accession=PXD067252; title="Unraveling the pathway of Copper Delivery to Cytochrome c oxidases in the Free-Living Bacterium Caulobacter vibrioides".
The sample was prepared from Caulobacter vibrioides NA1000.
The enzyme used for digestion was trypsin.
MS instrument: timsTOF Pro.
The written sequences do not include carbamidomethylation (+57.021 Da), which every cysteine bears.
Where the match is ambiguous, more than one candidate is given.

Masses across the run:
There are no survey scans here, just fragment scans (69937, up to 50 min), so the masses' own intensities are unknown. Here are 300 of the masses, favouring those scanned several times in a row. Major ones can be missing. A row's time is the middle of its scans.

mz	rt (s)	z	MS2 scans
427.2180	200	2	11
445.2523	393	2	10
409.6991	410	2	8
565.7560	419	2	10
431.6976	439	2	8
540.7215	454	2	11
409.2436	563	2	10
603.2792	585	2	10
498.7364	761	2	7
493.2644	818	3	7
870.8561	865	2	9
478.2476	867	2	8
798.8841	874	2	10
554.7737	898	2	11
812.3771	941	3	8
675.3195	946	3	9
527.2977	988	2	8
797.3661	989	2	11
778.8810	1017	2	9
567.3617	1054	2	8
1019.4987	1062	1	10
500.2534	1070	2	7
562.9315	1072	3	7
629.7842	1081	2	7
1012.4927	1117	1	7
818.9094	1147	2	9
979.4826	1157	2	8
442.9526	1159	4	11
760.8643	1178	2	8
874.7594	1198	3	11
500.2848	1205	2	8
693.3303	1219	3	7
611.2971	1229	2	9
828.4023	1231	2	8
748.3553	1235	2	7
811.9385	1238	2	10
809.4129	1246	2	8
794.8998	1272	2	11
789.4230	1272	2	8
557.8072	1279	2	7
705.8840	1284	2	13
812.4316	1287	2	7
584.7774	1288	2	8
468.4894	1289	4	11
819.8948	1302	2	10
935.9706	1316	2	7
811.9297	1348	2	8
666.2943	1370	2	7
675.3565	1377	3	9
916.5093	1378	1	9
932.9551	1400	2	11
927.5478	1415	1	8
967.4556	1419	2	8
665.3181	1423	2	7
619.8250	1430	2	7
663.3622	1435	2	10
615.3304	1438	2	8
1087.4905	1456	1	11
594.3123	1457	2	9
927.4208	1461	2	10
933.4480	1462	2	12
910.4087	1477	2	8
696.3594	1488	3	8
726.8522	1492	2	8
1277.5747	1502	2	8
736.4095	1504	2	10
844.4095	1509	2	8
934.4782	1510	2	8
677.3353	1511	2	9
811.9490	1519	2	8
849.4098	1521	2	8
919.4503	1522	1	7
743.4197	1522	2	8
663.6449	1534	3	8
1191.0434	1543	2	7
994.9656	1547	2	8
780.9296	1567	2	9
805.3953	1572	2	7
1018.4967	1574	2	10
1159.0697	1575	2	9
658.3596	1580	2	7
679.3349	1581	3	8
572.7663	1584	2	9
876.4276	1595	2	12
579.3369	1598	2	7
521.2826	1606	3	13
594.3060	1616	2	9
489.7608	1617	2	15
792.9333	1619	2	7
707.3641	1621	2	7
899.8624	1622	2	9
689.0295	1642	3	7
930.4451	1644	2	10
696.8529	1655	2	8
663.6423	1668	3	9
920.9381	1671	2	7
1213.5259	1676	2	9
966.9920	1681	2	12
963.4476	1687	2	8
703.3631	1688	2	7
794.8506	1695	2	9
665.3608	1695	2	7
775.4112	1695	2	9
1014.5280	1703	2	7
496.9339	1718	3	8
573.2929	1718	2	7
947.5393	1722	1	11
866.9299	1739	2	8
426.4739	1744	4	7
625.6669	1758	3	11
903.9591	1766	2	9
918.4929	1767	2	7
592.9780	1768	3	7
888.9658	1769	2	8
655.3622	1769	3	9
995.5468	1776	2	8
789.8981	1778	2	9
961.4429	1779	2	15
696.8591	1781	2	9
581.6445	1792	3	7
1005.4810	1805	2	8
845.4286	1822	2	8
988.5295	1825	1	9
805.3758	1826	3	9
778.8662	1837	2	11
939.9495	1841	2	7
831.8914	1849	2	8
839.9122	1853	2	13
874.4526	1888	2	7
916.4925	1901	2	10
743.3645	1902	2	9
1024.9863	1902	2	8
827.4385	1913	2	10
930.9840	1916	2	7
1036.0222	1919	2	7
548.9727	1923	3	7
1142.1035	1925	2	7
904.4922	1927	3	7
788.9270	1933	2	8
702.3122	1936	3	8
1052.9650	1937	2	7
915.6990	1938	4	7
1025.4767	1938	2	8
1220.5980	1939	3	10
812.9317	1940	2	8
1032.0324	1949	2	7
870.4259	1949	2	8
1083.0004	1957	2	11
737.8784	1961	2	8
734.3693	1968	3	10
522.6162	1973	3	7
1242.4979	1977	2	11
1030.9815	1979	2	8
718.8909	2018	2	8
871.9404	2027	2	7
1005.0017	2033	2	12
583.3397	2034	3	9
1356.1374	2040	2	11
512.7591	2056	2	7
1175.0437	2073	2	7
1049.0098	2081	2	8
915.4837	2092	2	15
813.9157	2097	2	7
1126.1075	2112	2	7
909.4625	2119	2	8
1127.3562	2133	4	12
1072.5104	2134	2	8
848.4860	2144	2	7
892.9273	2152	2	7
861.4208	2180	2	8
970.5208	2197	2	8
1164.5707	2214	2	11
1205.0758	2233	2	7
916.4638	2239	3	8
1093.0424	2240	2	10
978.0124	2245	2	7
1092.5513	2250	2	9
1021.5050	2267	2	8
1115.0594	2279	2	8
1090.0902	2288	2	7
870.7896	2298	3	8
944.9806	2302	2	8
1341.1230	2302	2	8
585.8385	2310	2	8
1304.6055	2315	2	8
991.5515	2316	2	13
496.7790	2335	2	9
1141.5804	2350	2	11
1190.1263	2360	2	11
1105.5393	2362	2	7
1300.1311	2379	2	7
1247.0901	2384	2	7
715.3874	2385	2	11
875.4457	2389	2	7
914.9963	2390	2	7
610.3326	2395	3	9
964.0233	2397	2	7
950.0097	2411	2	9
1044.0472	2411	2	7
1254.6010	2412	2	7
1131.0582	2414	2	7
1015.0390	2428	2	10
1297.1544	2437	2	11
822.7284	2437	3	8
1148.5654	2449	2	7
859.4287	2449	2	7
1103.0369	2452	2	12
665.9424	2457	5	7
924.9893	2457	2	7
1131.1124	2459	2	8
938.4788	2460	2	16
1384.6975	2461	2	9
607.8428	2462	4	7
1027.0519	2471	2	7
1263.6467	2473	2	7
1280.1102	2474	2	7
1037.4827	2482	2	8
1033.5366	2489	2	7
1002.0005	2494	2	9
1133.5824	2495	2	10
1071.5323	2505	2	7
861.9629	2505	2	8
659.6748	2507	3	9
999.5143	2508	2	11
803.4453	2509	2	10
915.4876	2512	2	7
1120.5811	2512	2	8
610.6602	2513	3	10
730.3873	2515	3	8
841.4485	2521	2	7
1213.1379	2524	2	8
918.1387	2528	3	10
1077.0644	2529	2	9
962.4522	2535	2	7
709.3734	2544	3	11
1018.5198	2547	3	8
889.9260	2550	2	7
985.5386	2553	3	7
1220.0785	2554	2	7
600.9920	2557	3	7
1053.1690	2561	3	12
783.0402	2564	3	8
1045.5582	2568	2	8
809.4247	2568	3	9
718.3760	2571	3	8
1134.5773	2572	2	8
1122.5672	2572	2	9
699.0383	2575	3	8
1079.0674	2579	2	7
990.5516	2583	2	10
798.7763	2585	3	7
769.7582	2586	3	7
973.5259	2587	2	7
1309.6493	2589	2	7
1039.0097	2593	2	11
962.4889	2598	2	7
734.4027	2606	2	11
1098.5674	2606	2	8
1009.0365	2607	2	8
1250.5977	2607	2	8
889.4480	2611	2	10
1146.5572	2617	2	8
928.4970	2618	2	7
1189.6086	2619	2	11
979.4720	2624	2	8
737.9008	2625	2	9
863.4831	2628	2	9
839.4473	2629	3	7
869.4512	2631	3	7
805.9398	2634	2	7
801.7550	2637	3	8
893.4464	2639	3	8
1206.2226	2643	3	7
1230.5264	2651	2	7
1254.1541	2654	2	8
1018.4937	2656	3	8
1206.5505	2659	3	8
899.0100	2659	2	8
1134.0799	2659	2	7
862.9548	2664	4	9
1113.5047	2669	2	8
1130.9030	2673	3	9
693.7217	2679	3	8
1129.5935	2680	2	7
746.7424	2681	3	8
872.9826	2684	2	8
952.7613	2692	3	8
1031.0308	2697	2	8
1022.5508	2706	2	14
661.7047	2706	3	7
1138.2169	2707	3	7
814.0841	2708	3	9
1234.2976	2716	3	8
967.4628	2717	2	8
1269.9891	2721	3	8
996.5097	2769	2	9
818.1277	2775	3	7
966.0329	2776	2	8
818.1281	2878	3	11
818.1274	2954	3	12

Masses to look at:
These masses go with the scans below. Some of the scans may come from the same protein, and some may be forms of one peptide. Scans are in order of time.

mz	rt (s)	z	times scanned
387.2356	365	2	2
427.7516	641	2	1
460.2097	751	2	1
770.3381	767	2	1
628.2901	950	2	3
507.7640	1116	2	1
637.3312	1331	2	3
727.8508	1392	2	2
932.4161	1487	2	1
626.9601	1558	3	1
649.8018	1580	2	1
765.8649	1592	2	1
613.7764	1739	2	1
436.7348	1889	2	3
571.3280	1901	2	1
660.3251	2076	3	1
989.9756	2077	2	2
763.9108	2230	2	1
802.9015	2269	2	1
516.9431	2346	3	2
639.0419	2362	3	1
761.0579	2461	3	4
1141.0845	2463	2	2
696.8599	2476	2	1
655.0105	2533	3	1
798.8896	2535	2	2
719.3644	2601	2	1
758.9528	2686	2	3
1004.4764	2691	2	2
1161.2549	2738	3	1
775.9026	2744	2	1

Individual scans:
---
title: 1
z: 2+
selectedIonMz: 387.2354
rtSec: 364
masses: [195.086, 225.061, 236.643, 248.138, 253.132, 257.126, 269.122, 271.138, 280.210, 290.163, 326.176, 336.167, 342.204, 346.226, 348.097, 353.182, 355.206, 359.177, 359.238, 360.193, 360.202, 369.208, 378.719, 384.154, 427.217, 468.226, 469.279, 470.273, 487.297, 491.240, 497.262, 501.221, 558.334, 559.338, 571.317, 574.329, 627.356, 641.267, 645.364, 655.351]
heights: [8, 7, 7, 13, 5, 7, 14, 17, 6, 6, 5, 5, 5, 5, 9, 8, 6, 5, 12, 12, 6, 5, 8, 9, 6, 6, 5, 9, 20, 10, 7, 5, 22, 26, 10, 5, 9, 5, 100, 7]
Peptide matches:
#1 KSAQALR, high
Protein: Methionine--tRNA ligase (metG, B8H5U4)
Labelled peaks:
359.238 → y3 +ALR
487.297 → y4 +Q
558.334 → y5 +A
645.364 → y6 +S
470.273 → y4-NH3
627.356 → y6-H2O
378.719 → parent-NH3++
271.138 → internal AQA

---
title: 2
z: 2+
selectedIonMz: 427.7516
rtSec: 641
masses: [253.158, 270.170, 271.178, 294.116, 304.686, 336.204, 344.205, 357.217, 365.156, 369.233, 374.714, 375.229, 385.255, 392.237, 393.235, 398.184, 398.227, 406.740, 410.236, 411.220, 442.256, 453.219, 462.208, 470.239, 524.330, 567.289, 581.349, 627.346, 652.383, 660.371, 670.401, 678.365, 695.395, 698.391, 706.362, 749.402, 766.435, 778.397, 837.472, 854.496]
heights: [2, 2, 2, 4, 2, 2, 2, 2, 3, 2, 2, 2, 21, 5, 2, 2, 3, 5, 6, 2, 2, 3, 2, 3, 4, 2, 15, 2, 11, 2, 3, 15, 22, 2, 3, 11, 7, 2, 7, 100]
Peptide matches:
#1 AANGRPLR, high
Protein: phosphoenolpyruvate--protein phosphotransferase (ptsP, A0A0H3C823)
Labelled peaks:
385.255 → y3 +PLR
271.178 → y4++ +R
470.239 → b5
567.289 → b6 +P
524.330 → y4-NH3
581.349 → y5-NH3
695.395 → y6-NH3
766.435 → y7-NH3
453.219 → b5-NH3

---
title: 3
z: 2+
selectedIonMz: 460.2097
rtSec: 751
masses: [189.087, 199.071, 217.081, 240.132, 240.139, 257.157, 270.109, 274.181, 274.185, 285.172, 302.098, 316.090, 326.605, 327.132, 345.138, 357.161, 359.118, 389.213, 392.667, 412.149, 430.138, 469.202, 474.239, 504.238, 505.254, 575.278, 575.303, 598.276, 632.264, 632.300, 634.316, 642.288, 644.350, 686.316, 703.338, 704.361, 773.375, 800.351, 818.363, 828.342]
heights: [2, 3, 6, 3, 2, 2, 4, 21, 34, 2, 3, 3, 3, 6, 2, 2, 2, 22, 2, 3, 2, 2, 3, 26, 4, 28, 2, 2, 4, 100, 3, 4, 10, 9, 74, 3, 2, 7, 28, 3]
Peptide matches:
#1 TDAGADDVR, high
Protein: Methionine--tRNA ligase (metG, B8H5U4)
Labelled peaks:
274.185 → y2 +VR
389.213 → y3 +D
504.238 → y4 +D
575.278 → y5 +A
632.300 → y6 +G
703.338 → y7 +A
818.363 → y8 +D
217.081 → b2 +TD
345.138 → b4 +AG
257.157 → y2-NH3
686.316 → y7-NH3
800.351 → y8-H2O
199.071 → b2-H2O
270.109 → b3-H2O
327.132 → b4-H2O
189.087 → a2
302.098 → internal ADD
359.118 → internal GADD

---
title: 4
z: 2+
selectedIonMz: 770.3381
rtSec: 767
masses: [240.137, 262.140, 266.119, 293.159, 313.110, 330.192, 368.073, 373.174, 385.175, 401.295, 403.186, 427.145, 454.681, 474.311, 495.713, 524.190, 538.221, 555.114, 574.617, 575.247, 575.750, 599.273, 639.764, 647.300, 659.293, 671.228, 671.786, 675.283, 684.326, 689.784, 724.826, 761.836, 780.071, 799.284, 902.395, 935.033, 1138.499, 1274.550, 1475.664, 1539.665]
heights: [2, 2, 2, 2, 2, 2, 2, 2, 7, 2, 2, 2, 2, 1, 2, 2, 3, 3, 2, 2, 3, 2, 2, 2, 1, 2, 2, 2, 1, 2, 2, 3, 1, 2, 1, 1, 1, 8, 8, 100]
Peptide matches:
#1 HQHPLQCTM(+15.99)EKD, high
Protein: ATP-dependent Clp protease adapter protein ClpS (clpS, B8GZM8)
Labelled peaks:
262.140 → y2 +KD
538.221 → y4 +M(+15.99)E
799.284 → y6 +CT
1274.550 → y10
403.186 → b3 +HQH
575.247 → b9++
639.764 → b10++ +E
373.174 → y3-H2O
385.175 → b3-H2O
761.836 → parent-NH3++
1539.665 → parent

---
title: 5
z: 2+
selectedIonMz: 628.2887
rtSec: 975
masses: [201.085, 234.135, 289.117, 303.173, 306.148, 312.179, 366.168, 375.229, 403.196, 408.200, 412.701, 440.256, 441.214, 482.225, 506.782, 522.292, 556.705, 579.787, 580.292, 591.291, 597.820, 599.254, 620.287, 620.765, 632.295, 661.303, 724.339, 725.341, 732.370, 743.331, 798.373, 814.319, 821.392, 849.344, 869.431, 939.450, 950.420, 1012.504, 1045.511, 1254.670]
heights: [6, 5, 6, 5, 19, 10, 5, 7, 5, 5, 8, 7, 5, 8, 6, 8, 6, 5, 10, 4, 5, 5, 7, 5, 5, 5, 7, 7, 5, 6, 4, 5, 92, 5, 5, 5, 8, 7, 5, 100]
Peptide matches:
#1 YAAEPPDAEHR, high
Protein: Cation efflux family transporter (CCNA_03756, A0A0H3CFU7)
Labelled peaks:
312.179 → y2 +HR
441.214 → y3 +E
724.339 → y6 +PDA
821.392 → y7 +P
950.420 → y8 +E
306.148 → b3 +YAA

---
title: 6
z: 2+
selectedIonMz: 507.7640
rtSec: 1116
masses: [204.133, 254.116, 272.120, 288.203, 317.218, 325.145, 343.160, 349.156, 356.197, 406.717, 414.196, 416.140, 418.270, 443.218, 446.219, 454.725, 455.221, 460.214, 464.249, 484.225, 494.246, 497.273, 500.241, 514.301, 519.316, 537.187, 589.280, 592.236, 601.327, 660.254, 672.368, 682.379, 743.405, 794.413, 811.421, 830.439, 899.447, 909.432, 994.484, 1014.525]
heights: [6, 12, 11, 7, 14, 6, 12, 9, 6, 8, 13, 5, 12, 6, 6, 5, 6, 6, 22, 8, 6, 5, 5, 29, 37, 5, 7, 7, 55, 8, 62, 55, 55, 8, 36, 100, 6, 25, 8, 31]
Peptide matches:
#1 SPSAASPEIR, high
Protein: Cation efflux family transporter (CCNA_03756, A0A0H3CFU7)
Labelled peaks:
288.203 → y2 +IR
514.301 → y4 +PE
601.327 → y5 +S
672.368 → y6 +A
743.405 → y7 +A
830.439 → y8 +S
464.249 → y9++ +P
272.120 → b3 +SPS
343.160 → b4 +A
414.196 → b5 +A
497.273 → y4-NH3
406.717 → y8-H2O++
254.116 → b3-H2O
325.145 → b4-H2O
1014.525 → parent
Further peaks fit a co-eluting peptide: NSEYTTIGK (2+), giving y2 204.133, y3 317.218, y5 519.316, y6 682.379, y7 811.421

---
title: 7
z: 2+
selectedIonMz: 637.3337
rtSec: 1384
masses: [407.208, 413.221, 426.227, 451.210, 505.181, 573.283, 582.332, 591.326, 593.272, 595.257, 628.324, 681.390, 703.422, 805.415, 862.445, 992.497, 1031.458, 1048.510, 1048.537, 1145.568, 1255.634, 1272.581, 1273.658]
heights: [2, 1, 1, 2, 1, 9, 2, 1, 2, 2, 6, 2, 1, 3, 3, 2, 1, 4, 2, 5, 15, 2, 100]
Peptide matches:
#1 KPGEGLVGETMR, high
Protein: phosphoenolpyruvate--protein phosphotransferase (ptsP, A0A0H3C823)
Labelled peaks:
407.208 → y3 +TMR
593.272 → y5 +GE
805.415 → y7 +LV
862.445 → y8 +G
1048.510 → y10 +GE
1145.568 → y11 +P
573.283 → y11++
582.332 → b6
681.390 → b7 +V
628.324 → parent-H2O++
1273.658 → parent

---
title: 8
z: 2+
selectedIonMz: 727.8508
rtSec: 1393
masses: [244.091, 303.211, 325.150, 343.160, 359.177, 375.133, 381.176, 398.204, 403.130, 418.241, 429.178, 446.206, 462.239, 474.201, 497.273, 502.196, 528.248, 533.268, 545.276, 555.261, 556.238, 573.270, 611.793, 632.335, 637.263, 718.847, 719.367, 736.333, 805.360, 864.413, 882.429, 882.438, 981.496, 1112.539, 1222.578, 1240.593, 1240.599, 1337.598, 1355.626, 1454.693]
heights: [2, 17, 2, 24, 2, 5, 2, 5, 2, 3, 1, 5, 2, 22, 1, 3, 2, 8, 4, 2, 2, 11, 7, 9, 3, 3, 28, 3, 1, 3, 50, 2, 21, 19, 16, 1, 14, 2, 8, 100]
Peptide matches:
#1 VDQMVYSVDDKR, high
Protein: Methionine--tRNA ligase (metG, B8H5U4)
Labelled peaks:
303.211 → y2 +KR
418.241 → y3 +D
533.268 → y4 +D
632.335 → y5 +V
719.367 → y6 +S
882.429 → y7 +Y
981.496 → y8 +V
1112.539 → y9 +M
1240.599 → y10 +Q
1355.626 → y11 +D
343.160 → b3 +VDQ
474.201 → b4 +M
573.270 → b5 +V
736.333 → b6 +Y
864.413 → y7-H2O
1222.578 → y10-H2O
611.793 → y10-H2O++
325.150 → b3-H2O
555.261 → b5-H2O
556.238 → b5-NH3
805.360 → b7-H2O
446.206 → a4
545.276 → a5
718.847 → parent-H2O++
1454.693 → parent
244.091 → internal DQ
359.177 → internal QMV
375.133 → internal DQM

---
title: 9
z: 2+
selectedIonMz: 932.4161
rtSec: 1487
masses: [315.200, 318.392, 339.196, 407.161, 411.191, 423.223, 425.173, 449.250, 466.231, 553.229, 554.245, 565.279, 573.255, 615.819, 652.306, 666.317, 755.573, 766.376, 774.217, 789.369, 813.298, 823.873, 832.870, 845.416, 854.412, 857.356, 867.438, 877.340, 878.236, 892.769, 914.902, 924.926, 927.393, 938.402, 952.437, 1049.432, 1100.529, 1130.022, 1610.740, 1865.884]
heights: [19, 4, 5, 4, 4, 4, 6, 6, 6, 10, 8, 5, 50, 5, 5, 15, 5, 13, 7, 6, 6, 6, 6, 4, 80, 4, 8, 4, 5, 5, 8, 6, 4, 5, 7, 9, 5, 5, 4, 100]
Peptide matches:
#1 EASHQLMDHELPDADR, fairly high
Protein: Cation efflux family transporter (CCNA_03756, A0A0H3CFU7)
Labelled peaks:
573.255 → y5
952.437 → y8 +HEL
425.173 → b4
553.229 → b5 +Q
666.317 → b6 +L
1049.432 → b9 +MDH
407.161 → b4-H2O

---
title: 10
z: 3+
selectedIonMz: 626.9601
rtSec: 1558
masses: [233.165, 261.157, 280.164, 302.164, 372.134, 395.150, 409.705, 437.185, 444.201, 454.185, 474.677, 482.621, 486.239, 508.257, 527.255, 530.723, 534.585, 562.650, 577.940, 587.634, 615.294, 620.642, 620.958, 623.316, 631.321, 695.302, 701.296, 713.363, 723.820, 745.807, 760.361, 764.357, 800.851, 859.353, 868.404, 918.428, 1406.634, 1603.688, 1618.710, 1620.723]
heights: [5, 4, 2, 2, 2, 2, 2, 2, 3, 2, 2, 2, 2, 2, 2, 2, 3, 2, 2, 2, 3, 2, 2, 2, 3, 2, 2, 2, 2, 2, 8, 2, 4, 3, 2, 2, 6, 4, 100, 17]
Peptide matches:
#1 FLPDRYVEGTCPHCK, fairly high
Protein: Methionine--tRNA ligase (metG, B8H5U4)
Labelled peaks:
444.201 → y3 +HCK
701.296 → y5 +CP
859.353 → y7 +GT
1406.634 → y11
1618.710 → y13 +PD
577.940 → y14+++ +L
261.157 → b2 +FL
695.302 → y11-NH3++
800.851 → y13-H2O++
233.165 → a2
620.958 → parent-H2O+++
395.150 → internal CPH
631.321 → internal PDRYV
760.361 → internal PDRYVE

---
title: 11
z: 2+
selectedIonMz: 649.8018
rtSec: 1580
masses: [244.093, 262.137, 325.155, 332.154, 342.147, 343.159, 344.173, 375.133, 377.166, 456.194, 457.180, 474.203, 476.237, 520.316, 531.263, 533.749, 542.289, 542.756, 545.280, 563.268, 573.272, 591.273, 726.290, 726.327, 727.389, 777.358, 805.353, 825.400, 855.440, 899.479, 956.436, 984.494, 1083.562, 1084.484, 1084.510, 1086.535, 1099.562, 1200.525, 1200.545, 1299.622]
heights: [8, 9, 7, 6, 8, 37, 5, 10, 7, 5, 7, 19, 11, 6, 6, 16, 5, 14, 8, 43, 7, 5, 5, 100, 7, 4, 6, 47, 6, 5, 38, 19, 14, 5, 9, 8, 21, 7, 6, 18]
Relative to scan 8, this peptide measures about 156.10 Da lighter. Recurring here: scan 8's b3, b4 and b5. Shifted by that mass: scan 8's y3 to 262.137 (y2 here), y4 to 377.166 (y3 here), y5 to 476.237 (y4 here), y6 to 563.268 (y5 here), y7 to 726.327 (y6 here).
Peptide matches:
#1 VDQMVYSVDDK, high
Protein: Methionine--tRNA ligase (metG, B8H5U4)
Labelled peaks:
262.137 → y2 +DK
377.166 → y3 +D
476.237 → y4 +V
563.268 → y5 +S
726.327 → y6 +Y
825.400 → y7 +V
956.436 → y8 +M
1084.510 → y9 +Q
542.756 → y9++
343.159 → b3 +VDQ
474.203 → b4 +M
573.272 → b5 +V
533.749 → y9-H2O++
325.155 → b3-H2O
456.194 → b4-H2O
457.180 → b4-NH3
805.353 → b7-H2O
545.280 → a5
244.093 → internal DQ
375.133 → internal DQM

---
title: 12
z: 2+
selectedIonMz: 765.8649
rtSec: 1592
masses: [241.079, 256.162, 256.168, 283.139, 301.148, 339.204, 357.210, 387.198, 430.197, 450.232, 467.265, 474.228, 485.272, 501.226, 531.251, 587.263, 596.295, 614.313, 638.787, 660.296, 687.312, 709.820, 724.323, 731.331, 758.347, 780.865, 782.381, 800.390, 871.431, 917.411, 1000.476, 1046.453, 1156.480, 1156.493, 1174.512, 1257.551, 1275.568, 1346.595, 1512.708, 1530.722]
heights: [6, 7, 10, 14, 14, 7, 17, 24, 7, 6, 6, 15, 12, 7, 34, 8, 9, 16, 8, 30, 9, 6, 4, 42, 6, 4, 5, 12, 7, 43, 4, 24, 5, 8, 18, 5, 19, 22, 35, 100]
Peptide matches:
#1 IAATQEWAEGSPDR, high
Protein: Methionine--tRNA ligase (metG, B8H5U4)
Labelled peaks:
387.198 → y3 +PDR
474.228 → y4 +S
531.251 → y5 +G
660.296 → y6 +E
731.331 → y7 +A
917.411 → y8 +W
1046.453 → y9 +E
1174.512 → y10 +Q
1275.568 → y11 +T
1346.595 → y12 +A
256.168 → b3 +IAA
357.210 → b4 +T
485.272 → b5 +Q
614.313 → b6 +E
800.390 → b7 +W
871.431 → b8 +A
1000.476 → b9 +E
1156.493 → y10-H2O
1257.551 → y11-H2O
339.204 → b4-H2O
467.265 → b5-H2O
782.381 → b7-H2O
1530.722 → parent
283.139 → internal ATQ-H2O
301.148 → internal ATQ

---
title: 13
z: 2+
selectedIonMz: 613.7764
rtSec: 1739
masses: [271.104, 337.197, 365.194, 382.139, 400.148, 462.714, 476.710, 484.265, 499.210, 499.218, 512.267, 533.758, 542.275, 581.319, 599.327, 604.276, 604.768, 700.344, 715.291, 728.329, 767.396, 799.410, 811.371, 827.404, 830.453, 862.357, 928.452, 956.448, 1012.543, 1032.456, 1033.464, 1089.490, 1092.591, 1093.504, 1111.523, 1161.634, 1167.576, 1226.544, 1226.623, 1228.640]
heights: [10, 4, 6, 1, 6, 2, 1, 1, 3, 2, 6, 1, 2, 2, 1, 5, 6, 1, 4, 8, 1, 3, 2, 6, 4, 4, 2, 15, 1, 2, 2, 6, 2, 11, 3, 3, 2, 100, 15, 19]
Peptide matches:
#1 HGGLFSEVEHD, high
Protein: Cation efflux family transporter (CCNA_03756, A0A0H3CFU7)
Labelled peaks:
271.104 → y2 +HD
400.148 → y3 +E
499.218 → y4 +V
715.291 → y6 +SE
862.357 → y7 +F
1032.456 → y9 +GL
1089.490 → y10 +G
365.194 → b4
512.267 → b5 +F
728.329 → b7 +SE
827.404 → b8 +V
956.448 → b9 +E
1093.504 → b10 +H
382.139 → y3-H2O
337.197 → a4
484.265 → a5
700.344 → a7
799.410 → a8
928.452 → a9
604.768 → parent-H2O++
1226.544 → parent
1033.464 → y9 isotope

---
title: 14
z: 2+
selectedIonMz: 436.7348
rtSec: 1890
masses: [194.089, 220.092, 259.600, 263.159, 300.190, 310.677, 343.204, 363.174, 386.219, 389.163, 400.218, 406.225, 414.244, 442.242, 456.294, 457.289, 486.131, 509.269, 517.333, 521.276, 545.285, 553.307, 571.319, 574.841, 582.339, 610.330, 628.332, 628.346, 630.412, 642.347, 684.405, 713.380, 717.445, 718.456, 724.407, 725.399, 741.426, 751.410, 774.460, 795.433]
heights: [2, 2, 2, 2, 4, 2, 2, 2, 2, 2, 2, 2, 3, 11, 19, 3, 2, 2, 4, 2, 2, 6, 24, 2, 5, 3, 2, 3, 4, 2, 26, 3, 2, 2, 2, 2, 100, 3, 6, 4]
Peptide matches:
#1 MGLDRPAL, high
Protein: phosphoenolpyruvate--protein phosphotransferase (ptsP, A0A0H3C823)
Labelled peaks:
300.190 → y3 +PAL
456.294 → y4 +R
571.319 → y5 +D
684.405 → y6 +L
741.426 → y7 +G
553.307 → y5-H2O
442.242 → internal GLDR

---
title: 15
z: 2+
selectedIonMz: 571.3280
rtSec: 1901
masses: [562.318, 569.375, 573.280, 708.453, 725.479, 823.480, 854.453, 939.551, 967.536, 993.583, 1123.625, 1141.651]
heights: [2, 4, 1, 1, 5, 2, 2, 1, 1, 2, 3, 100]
Peptide matches:
#1 MGLDRPALLR, fairly high
Protein: phosphoenolpyruvate--protein phosphotransferase (ptsP, A0A0H3C823)
Labelled peaks:
569.375 → y5
725.479 → y6 +R
573.280 → b5
854.453 → b8 +PAL
967.536 → b9 +L
708.453 → y6-NH3
823.480 → y7-NH3
993.583 → y9-NH3
562.318 → parent-H2O++
1141.651 → parent

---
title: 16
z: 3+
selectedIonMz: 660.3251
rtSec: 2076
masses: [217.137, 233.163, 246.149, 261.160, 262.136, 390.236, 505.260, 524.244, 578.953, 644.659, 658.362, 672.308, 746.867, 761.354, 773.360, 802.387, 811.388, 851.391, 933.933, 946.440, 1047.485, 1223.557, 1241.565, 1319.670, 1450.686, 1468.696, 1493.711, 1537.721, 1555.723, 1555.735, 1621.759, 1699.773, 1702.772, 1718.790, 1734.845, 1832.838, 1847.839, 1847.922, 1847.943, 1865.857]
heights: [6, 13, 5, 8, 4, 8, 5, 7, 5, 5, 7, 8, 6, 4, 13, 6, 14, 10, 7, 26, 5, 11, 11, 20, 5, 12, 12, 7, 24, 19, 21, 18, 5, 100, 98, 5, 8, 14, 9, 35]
Peptide matches:
#1 LFYSNLGHTPSTWNDAR, fairly high
Protein: Glycosyl hydrolase (CCNA_02102, A0A0H3C8Z0)
Labelled peaks:
946.440 → y8
1047.485 → y9 +T
524.244 → y9++
1241.565 → y11 +GH
1468.696 → y13 +NL
1555.723 → y14 +S
1718.790 → y15 +Y
1865.857 → y16 +F
261.160 → b2 +LF
1223.557 → y11-H2O
1450.686 → y13-H2O
1537.721 → y14-H2O
851.391 → y15-NH3++
1847.839 → y16-H2O
233.163 → a2

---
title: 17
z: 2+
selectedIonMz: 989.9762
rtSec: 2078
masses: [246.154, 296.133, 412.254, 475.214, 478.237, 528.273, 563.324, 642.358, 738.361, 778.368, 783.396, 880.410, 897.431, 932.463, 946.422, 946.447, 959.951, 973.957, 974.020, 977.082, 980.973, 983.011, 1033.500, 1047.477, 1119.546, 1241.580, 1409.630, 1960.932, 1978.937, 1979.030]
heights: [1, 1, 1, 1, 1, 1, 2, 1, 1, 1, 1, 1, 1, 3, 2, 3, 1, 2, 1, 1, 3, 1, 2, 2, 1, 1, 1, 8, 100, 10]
The same neutral mass as scan 16, in a different charge state and at about the same time. The peaks in common include that scan's y8, y9 and y11.
Peptide matches:
#1 LFYSNLGHTPSTWNDAR, fairly high
Protein: Glycosyl hydrolase (CCNA_02102, A0A0H3C8Z0)
Labelled peaks:
246.154 → y2 +AR
946.447 → y8
1047.477 → y9 +T
1241.580 → y11 +GH
778.368 → y14++ +SNL
932.463 → b8
1033.500 → b9 +T
980.973 → parent-H2O++
1978.937 → parent

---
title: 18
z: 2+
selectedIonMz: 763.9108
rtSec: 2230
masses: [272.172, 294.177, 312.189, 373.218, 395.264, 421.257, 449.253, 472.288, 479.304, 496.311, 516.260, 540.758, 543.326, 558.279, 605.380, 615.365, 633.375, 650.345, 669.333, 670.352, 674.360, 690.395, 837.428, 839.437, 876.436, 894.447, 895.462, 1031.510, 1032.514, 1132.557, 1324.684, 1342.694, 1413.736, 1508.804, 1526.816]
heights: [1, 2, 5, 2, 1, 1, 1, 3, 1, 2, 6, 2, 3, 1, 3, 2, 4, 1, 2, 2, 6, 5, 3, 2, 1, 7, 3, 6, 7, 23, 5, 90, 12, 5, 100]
Peptide matches: unassigned

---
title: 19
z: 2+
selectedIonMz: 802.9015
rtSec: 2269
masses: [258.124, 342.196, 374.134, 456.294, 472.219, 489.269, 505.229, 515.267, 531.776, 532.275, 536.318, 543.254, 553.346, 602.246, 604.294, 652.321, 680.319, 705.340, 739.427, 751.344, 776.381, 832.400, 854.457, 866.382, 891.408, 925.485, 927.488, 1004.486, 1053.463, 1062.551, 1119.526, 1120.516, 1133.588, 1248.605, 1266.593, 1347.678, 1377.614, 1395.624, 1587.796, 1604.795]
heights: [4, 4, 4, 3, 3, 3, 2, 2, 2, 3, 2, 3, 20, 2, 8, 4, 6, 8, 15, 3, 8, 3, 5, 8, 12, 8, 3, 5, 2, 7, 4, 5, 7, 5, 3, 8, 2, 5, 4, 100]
Peptide matches:
#1 AWVDAHADWPPLAR, high
Protein: Methionine--tRNA ligase (metG, B8H5U4)
Labelled peaks:
456.294 → y4
553.346 → y5 +P
739.427 → y6 +W
854.457 → y7 +D
925.485 → y8 +A
1062.551 → y9 +H
531.776 → y9++
1133.588 → y10 +A
1248.605 → y11 +D
1347.678 → y12 +V
258.124 → b2 +AW
472.219 → b4 +VD
543.254 → b5 +A
680.319 → b6 +H
751.344 → b7 +A
866.382 → b8 +D
536.318 → y5-NH3
652.321 → a6
1604.795 → parent
532.275 → y9++ isotope

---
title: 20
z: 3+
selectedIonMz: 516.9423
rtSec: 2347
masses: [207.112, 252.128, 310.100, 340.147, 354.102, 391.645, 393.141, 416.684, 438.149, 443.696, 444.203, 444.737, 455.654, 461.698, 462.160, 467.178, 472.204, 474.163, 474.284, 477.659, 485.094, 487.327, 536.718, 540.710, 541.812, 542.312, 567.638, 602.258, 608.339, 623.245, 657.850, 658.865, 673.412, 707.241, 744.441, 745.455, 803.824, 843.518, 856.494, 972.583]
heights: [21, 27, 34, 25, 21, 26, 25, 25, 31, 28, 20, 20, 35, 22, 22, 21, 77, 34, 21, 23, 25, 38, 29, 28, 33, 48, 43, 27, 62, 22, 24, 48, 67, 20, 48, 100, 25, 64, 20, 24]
Peptide matches:
#1 SFVDQEVAWALKR, high
Protein: phosphoenolpyruvate--protein phosphotransferase (ptsP, A0A0H3C823)
Labelled peaks:
487.327 → y4
673.412 → y5 +W
744.441 → y6 +A
843.518 → y7 +V
608.339 → y10++ +DQE
657.850 → y11++ +V
541.812 → y9-H2O++
542.312 → y9-NH3++
207.112 → a2

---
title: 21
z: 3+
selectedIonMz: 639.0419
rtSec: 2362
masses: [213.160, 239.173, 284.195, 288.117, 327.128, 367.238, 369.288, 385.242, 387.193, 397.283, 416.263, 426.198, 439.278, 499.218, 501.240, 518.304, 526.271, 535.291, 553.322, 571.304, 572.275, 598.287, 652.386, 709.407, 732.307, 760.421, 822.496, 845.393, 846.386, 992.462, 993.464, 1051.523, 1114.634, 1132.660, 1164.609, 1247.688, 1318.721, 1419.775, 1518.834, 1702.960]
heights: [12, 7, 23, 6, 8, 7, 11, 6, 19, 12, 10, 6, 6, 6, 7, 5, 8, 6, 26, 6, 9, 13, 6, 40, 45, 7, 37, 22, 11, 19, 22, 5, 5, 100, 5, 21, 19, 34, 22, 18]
Peptide matches:
#1 IVALVTADPNVLGVHQLR, high
Protein: Cation efflux family transporter (CCNA_03756, A0A0H3CFU7)
Labelled peaks:
416.263 → y3 +QLR
553.322 → y4 +H
652.386 → y5 +V
709.407 → y6 +G
822.496 → y7 +L
518.304 → y9++ +NV
1132.660 → y10 +P
1247.688 → y11 +D
1318.721 → y12 +A
1419.775 → y13 +T
1518.834 → y14 +V
1702.960 → y16 +AL
213.160 → b2 +IV
284.195 → b3 +A
397.283 → b4 +L
369.288 → a4
288.117 → internal TAD
327.128 → internal DPN
385.242 → internal ALVT
426.198 → internal DPNV
Further peaks fit a co-eluting peptide: GLLFICANPDR (2+), giving y4 501.240, y5 572.275, y6 732.307, y7 845.393, y8 992.462

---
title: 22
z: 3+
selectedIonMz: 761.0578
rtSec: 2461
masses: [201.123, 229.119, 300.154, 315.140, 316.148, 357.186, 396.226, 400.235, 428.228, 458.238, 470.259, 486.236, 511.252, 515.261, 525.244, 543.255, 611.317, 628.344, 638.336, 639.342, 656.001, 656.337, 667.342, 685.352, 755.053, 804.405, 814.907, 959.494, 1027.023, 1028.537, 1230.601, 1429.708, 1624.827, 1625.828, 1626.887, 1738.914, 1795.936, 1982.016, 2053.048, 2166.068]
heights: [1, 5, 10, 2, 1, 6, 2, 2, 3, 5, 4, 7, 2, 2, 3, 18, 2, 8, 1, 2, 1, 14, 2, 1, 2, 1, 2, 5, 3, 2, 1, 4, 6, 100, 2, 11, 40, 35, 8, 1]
Peptide matches:
#1 DLAWGIPVAQDGVPRPGFEEK, fairly high
Protein: Methionine--tRNA ligase (metG, B8H5U4)
Labelled peaks:
959.494 → y8
1230.601 → y11 +DGV
1429.708 → y13 +AQ
1625.828 → y15 +PV
1738.914 → y16 +I
1795.936 → y17 +G
1982.016 → y18 +W
2053.048 → y19 +A
1027.023 → y19++
229.119 → b2 +DL
300.154 → b3 +A
486.236 → b4 +W
543.255 → b5 +G
656.337 → b6 +I
804.405 → y15-H2O++
525.244 → b5-H2O
638.336 → b6-H2O
201.123 → a2
458.238 → a4
515.261 → a5
628.344 → a6
755.053 → parent-H2O+++
396.226 → internal PVAQ
428.228 → internal LAWG
511.252 → internal PVAQD

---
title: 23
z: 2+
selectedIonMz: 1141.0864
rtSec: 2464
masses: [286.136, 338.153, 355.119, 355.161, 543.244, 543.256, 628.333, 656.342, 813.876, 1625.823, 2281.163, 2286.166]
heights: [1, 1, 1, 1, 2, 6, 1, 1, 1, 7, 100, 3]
The same neutral mass as scan 22, at another charge and at about the same time. The peaks in common include that scan's b5, b6 and y15.
Peptide matches:
#1 DLAWGIPVAQDGVPRPGFEEK, low
Protein: Methionine--tRNA ligase (metG, B8H5U4), if the peptide is right
Labelled peaks:
1625.823 → y15
543.256 → b5
656.342 → b6 +I
2281.163 → parent

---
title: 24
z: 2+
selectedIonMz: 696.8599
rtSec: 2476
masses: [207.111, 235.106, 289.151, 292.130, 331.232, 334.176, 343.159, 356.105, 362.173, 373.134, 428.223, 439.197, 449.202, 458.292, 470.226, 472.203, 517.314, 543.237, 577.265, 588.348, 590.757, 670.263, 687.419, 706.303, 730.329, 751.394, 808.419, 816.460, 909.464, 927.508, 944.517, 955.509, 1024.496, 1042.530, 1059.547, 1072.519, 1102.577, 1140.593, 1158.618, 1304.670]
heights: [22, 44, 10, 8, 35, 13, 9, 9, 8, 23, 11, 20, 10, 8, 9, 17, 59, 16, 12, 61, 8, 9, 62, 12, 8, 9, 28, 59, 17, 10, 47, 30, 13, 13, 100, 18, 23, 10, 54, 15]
Relative to scan 20, the neutral mass is about 156.10 Da lighter. Moved by the same mass: that scan's y4 to 331.232 (y3 here), y5 to 517.314 (y4 here), y6 to 588.348 (y5 here), y7 to 687.419 (y6 here).
Peptide matches:
#1 SFVDQEVAWALK, high
Protein: phosphoenolpyruvate--protein phosphotransferase (ptsP, A0A0H3C823)
Labelled peaks:
331.232 → y3 +ALK
517.314 → y4 +W
588.348 → y5 +A
687.419 → y6 +V
816.460 → y7 +E
944.517 → y8 +Q
1059.547 → y9 +D
1158.618 → y10 +V
235.106 → b2 +SF
334.176 → b3 +V
449.202 → b4 +D
577.265 → b5 +Q
706.303 → b6 +E
1042.530 → y9-NH3
1140.593 → y10-H2O
207.111 → a2
343.159 → internal VDQ
362.173 → internal FVD
373.134 → internal DQE
472.203 → internal VDQE

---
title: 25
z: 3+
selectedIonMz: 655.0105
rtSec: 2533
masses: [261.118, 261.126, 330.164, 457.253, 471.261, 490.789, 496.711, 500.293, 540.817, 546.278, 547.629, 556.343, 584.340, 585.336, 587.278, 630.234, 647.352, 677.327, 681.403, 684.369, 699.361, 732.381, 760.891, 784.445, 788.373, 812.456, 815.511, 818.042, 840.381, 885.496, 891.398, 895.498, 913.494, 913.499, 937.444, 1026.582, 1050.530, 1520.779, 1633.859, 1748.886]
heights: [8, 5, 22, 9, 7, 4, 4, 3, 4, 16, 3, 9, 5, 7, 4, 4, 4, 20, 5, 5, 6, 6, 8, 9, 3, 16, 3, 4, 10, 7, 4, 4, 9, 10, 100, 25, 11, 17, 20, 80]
Peptide matches:
#1 TLDLGGDKLLPYMELER, high
Protein: phosphoenolpyruvate--protein phosphotransferase (ptsP, A0A0H3C823)
Labelled peaks:
677.327 → y5
937.444 → y7 +PY
1050.530 → y8 +L
732.381 → y12++
1520.779 → y13 +G
760.891 → y13++
1633.859 → y14 +L
1748.886 → y15 +D
330.164 → b3 +TLD
913.499 → b9
457.253 → b9++
1026.582 → b10 +L
885.496 → a9

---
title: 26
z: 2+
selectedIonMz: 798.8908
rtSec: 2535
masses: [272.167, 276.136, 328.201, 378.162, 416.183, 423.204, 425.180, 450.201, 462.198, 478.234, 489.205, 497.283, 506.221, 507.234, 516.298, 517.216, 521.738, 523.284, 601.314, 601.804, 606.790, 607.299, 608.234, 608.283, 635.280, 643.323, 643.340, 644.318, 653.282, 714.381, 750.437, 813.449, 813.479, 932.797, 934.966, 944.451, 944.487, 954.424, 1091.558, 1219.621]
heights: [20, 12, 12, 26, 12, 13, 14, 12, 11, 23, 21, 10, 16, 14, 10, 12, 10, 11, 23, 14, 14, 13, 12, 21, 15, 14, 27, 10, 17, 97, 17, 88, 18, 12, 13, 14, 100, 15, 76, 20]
Peptide matches:
#1 TEFQFMVAEELPR, high
Protein: phosphoenolpyruvate--protein phosphotransferase (ptsP, A0A0H3C823)
Labelled peaks:
272.167 → y2 +PR
643.340 → y5 +EEL
714.381 → y6 +A
813.449 → y7 +V
944.487 → y8 +M
1091.558 → y9 +F
1219.621 → y10 +Q
378.162 → b3 +TEF
506.221 → b4 +Q
653.282 → b5 +F
954.424 → b8 +MVA
601.314 → y10-H2O++
601.804 → y10-NH3++
489.205 → b4-NH3
635.280 → b5-H2O
276.136 → internal FQ
423.204 → internal FQF

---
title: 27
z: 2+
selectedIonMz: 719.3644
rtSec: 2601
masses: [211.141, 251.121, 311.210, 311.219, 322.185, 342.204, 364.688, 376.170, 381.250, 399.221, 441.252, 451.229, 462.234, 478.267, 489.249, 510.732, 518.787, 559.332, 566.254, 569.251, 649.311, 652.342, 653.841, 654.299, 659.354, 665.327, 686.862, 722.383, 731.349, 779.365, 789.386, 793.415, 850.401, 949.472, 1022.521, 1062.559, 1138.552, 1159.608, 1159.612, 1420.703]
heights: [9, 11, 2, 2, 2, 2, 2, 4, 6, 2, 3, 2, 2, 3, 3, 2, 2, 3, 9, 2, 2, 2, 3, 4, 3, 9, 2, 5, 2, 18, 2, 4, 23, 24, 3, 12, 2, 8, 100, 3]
Peptide matches:
#1 MFPLVANVDEFR, high
Protein: phosphoenolpyruvate--protein phosphotransferase (ptsP, A0A0H3C823)
Labelled peaks:
322.185 → y2 +FR
451.229 → y3 +E
566.254 → y4 +D
665.327 → y5 +V
779.365 → y6 +N
850.401 → y7 +A
949.472 → y8 +V
1062.559 → y9 +L
1159.612 → y10 +P
653.841 → y11++ +F
376.170 → b3 +MFP
489.249 → b4 +L
659.354 → b6 +VA
251.121 → a2
381.250 → internal PLVA

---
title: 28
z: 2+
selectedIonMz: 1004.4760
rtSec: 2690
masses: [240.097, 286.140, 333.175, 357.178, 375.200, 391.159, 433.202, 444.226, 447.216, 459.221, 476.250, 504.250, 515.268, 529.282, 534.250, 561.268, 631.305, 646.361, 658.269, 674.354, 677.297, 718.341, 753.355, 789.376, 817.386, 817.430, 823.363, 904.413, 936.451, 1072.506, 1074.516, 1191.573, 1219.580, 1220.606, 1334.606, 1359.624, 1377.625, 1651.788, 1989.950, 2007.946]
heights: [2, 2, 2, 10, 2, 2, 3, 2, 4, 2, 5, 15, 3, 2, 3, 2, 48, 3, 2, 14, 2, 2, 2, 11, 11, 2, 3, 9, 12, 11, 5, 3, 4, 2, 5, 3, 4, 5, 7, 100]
Peptide matches:
#1 IGDAFGLDFPASWPSNDAK, high
Protein: Methionine--tRNA ligase (metG, B8H5U4)
Labelled peaks:
333.175 → y3 +DAK
447.216 → y4 +N
534.250 → y5 +S
631.305 → y6 +P
817.386 → y7 +W
904.413 → y8 +S
1072.506 → y10 +PA
1219.580 → y11 +F
1334.606 → y12 +D
1651.788 → y15 +FGL
286.140 → b3 +IGD
357.178 → b4 +A
504.250 → b5 +F
561.268 → b6 +G
674.354 → b7 +L
789.376 → b8 +D
936.451 → b9 +F
1191.573 → b12 +PAS
1359.624 → b13-H2O
476.250 → a5
646.361 → a7
2007.946 → parent
391.159 → internal GDAF

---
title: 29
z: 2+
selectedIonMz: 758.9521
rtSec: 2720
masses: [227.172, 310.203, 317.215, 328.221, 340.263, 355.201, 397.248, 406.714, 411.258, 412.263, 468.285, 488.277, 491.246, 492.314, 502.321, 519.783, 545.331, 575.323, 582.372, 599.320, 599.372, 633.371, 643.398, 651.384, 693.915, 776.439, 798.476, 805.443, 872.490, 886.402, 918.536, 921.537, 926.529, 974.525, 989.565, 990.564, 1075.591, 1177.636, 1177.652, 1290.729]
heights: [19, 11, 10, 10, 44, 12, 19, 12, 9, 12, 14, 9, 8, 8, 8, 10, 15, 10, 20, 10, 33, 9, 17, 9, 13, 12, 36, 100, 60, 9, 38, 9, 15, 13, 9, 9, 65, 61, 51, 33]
Peptide matches:
#1 ILITSALPYIN(+0.98)GIK, fairly high
Protein: Methionine--tRNA ligase (metG, B8H5U4)
Labelled peaks:
317.215 → y3 +GIK
545.331 → y5 +IN(+0.98)
805.443 → y7 +PY
918.536 → y8 +L
989.565 → y9 +A
1177.652 → y11 +TS
1290.729 → y12 +I
227.172 → b2 +IL
340.263 → b3 +I
599.372 → b6 +TSA
328.221 → internal LIT
990.564 → y9 isotope

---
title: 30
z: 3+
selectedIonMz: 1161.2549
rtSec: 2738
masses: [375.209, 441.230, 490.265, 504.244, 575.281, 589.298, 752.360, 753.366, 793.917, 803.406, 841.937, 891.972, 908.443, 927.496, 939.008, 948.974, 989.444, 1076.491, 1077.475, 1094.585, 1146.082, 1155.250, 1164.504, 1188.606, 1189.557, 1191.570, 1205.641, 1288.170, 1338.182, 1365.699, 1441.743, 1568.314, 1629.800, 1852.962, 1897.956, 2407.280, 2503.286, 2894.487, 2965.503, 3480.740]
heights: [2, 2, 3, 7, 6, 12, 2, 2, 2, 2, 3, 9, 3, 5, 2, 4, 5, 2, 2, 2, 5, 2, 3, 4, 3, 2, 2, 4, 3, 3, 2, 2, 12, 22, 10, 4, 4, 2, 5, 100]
Peptide matches:
#1 FAEGLAYGVAVLHEQPVAPETLLSDDALAEEAR, fairly high
Protein: phosphoenolpyruvate--protein phosphotransferase (ptsP, A0A0H3C823)
Labelled peaks:
504.244 → y4
575.281 → y5 +A
989.444 → y9
1076.491 → y10 +S
1189.557 → y11 +L
1629.800 → y15
948.974 → y18++ +PVA
1146.082 → y21++ +HEQ
2503.286 → y23 +VL
1365.699 → y26++ +GVA
589.298 → b6
752.360 → b7 +Y
908.443 → b9 +GV
841.937 → b16++
1852.962 → b18 +VA
1155.250 → parent-H2O+++

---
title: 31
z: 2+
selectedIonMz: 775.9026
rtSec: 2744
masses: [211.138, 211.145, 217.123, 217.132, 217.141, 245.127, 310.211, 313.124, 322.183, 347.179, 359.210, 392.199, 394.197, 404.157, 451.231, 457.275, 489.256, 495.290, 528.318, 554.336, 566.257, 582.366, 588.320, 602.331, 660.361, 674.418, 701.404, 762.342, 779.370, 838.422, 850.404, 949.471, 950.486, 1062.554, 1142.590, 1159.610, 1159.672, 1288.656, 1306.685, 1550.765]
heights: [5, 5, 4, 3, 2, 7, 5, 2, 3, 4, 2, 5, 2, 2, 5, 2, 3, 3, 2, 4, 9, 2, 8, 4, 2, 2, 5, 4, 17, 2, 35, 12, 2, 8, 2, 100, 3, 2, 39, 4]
Compared with scan 27, this peptide measures about 113.08 Da heavier. Shared peaks include that scan's y2, y3, y4, y6, y7, y8, y9 and y10. Shifted by that mass: scan 27's b3 to 489.256 (b4 here), b4 to 602.331 (b5 here).
Peptide matches:
#1 IMFPLVANVDEFR, high
Protein: phosphoenolpyruvate--protein phosphotransferase (ptsP, A0A0H3C823)
Labelled peaks:
322.183 → y2 +FR
451.231 → y3 +E
566.257 → y4 +D
779.370 → y6 +NV
850.404 → y7 +A
949.471 → y8 +V
1062.554 → y9 +L
1159.610 → y10 +P
1306.685 → y11 +F
245.127 → b2 +IM
392.199 → b3 +F
489.256 → b4 +P
602.331 → b5 +L
701.404 → b6 +V
762.342 → y6-NH3
1142.590 → y10-NH3
1288.656 → y11-H2O
211.145 → internal PL
310.211 → internal PLV
495.290 → internal PLVAN

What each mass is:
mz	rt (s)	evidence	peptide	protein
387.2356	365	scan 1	KSAQALR	metG
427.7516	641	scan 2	AANGRPLR	ptsP
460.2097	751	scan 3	TDAGADDVR	metG
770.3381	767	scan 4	HQHPLQCTM(+15.99)EKD	clpS
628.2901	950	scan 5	YAAEPPDAEHR	Cation efflux family transporter (A0A0H3CFU7)
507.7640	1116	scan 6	SPSAASPEIR	Cation efflux family transporter (A0A0H3CFU7)
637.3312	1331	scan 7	KPGEGLVGETMR	ptsP
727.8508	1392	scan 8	VDQMVYSVDDKR	metG
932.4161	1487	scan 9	EASHQLMDHELPDADR	Cation efflux family transporter (A0A0H3CFU7)
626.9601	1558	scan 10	FLPDRYVEGTCPHCK	metG
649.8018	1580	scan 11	VDQMVYSVDDK	metG
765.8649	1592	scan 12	IAATQEWAEGSPDR	metG
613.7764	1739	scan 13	HGGLFSEVEHD	Cation efflux family transporter (A0A0H3CFU7)
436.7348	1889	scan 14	MGLDRPAL	ptsP
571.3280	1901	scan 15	MGLDRPALLR	ptsP
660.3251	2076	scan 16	LFYSNLGHTPSTWNDAR	Glycosyl hydrolase (A0A0H3C8Z0)
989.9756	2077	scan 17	LFYSNLGHTPSTWNDAR	Glycosyl hydrolase (A0A0H3C8Z0)
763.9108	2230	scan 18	no label	-
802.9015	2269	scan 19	AWVDAHADWPPLAR	metG
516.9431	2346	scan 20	SFVDQEVAWALKR	ptsP
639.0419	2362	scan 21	IVALVTADPNVLGVHQLR	Cation efflux family transporter (A0A0H3CFU7)
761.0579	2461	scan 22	DLAWGIPVAQDGVPRPGFEEK	metG
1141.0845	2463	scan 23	DLAWGIPVAQDGVPRPGFEEK (uncertain)	metG, if the peptide is right
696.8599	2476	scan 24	SFVDQEVAWALK	ptsP
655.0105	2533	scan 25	TLDLGGDKLLPYMELER	ptsP
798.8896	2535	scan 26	TEFQFMVAEELPR	ptsP
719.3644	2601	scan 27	MFPLVANVDEFR	ptsP
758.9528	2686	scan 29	ILITSALPYIN(+0.98)GIK	metG
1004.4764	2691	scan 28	IGDAFGLDFPASWPSNDAK	metG
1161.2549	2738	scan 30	FAEGLAYGVAVLHEQPVAPETLLSDDALAEEAR	ptsP
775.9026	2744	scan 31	IMFPLVANVDEFR	ptsP

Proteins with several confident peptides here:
- Scans 1, 3, 8, 10, 11, 12, 19, 22, 28 and 29: 10 peptides of Methionine--tRNA ligase (metG, B8H5U4). These scans cover residues 4-17, 121-147, 202-215, 234-254, 267-280, 288-296, 452-458 and 513-531 of its 569 residues. Scan 23 may belong here too.
- Scans 2, 7, 14, 15, 20, 24, 25, 26, 27, 30 and 31: 11 peptides of phosphoenolpyruvate--protein phosphotransferase (ptsP, A0A0H3C823). These scans cover residues 78-89, 192-224, 476-488, 512-528, 541-550, 559-579 and 583-595 of its 754 residues.
- Scans 5, 6, 9, 13 and 21: 5 peptides of Cation efflux family transporter (CCNA_03756, A0A0H3CFU7). These scans cover residues 2-11, 67-77, 206-221, 224-241 and 299-309 of its 309 residues.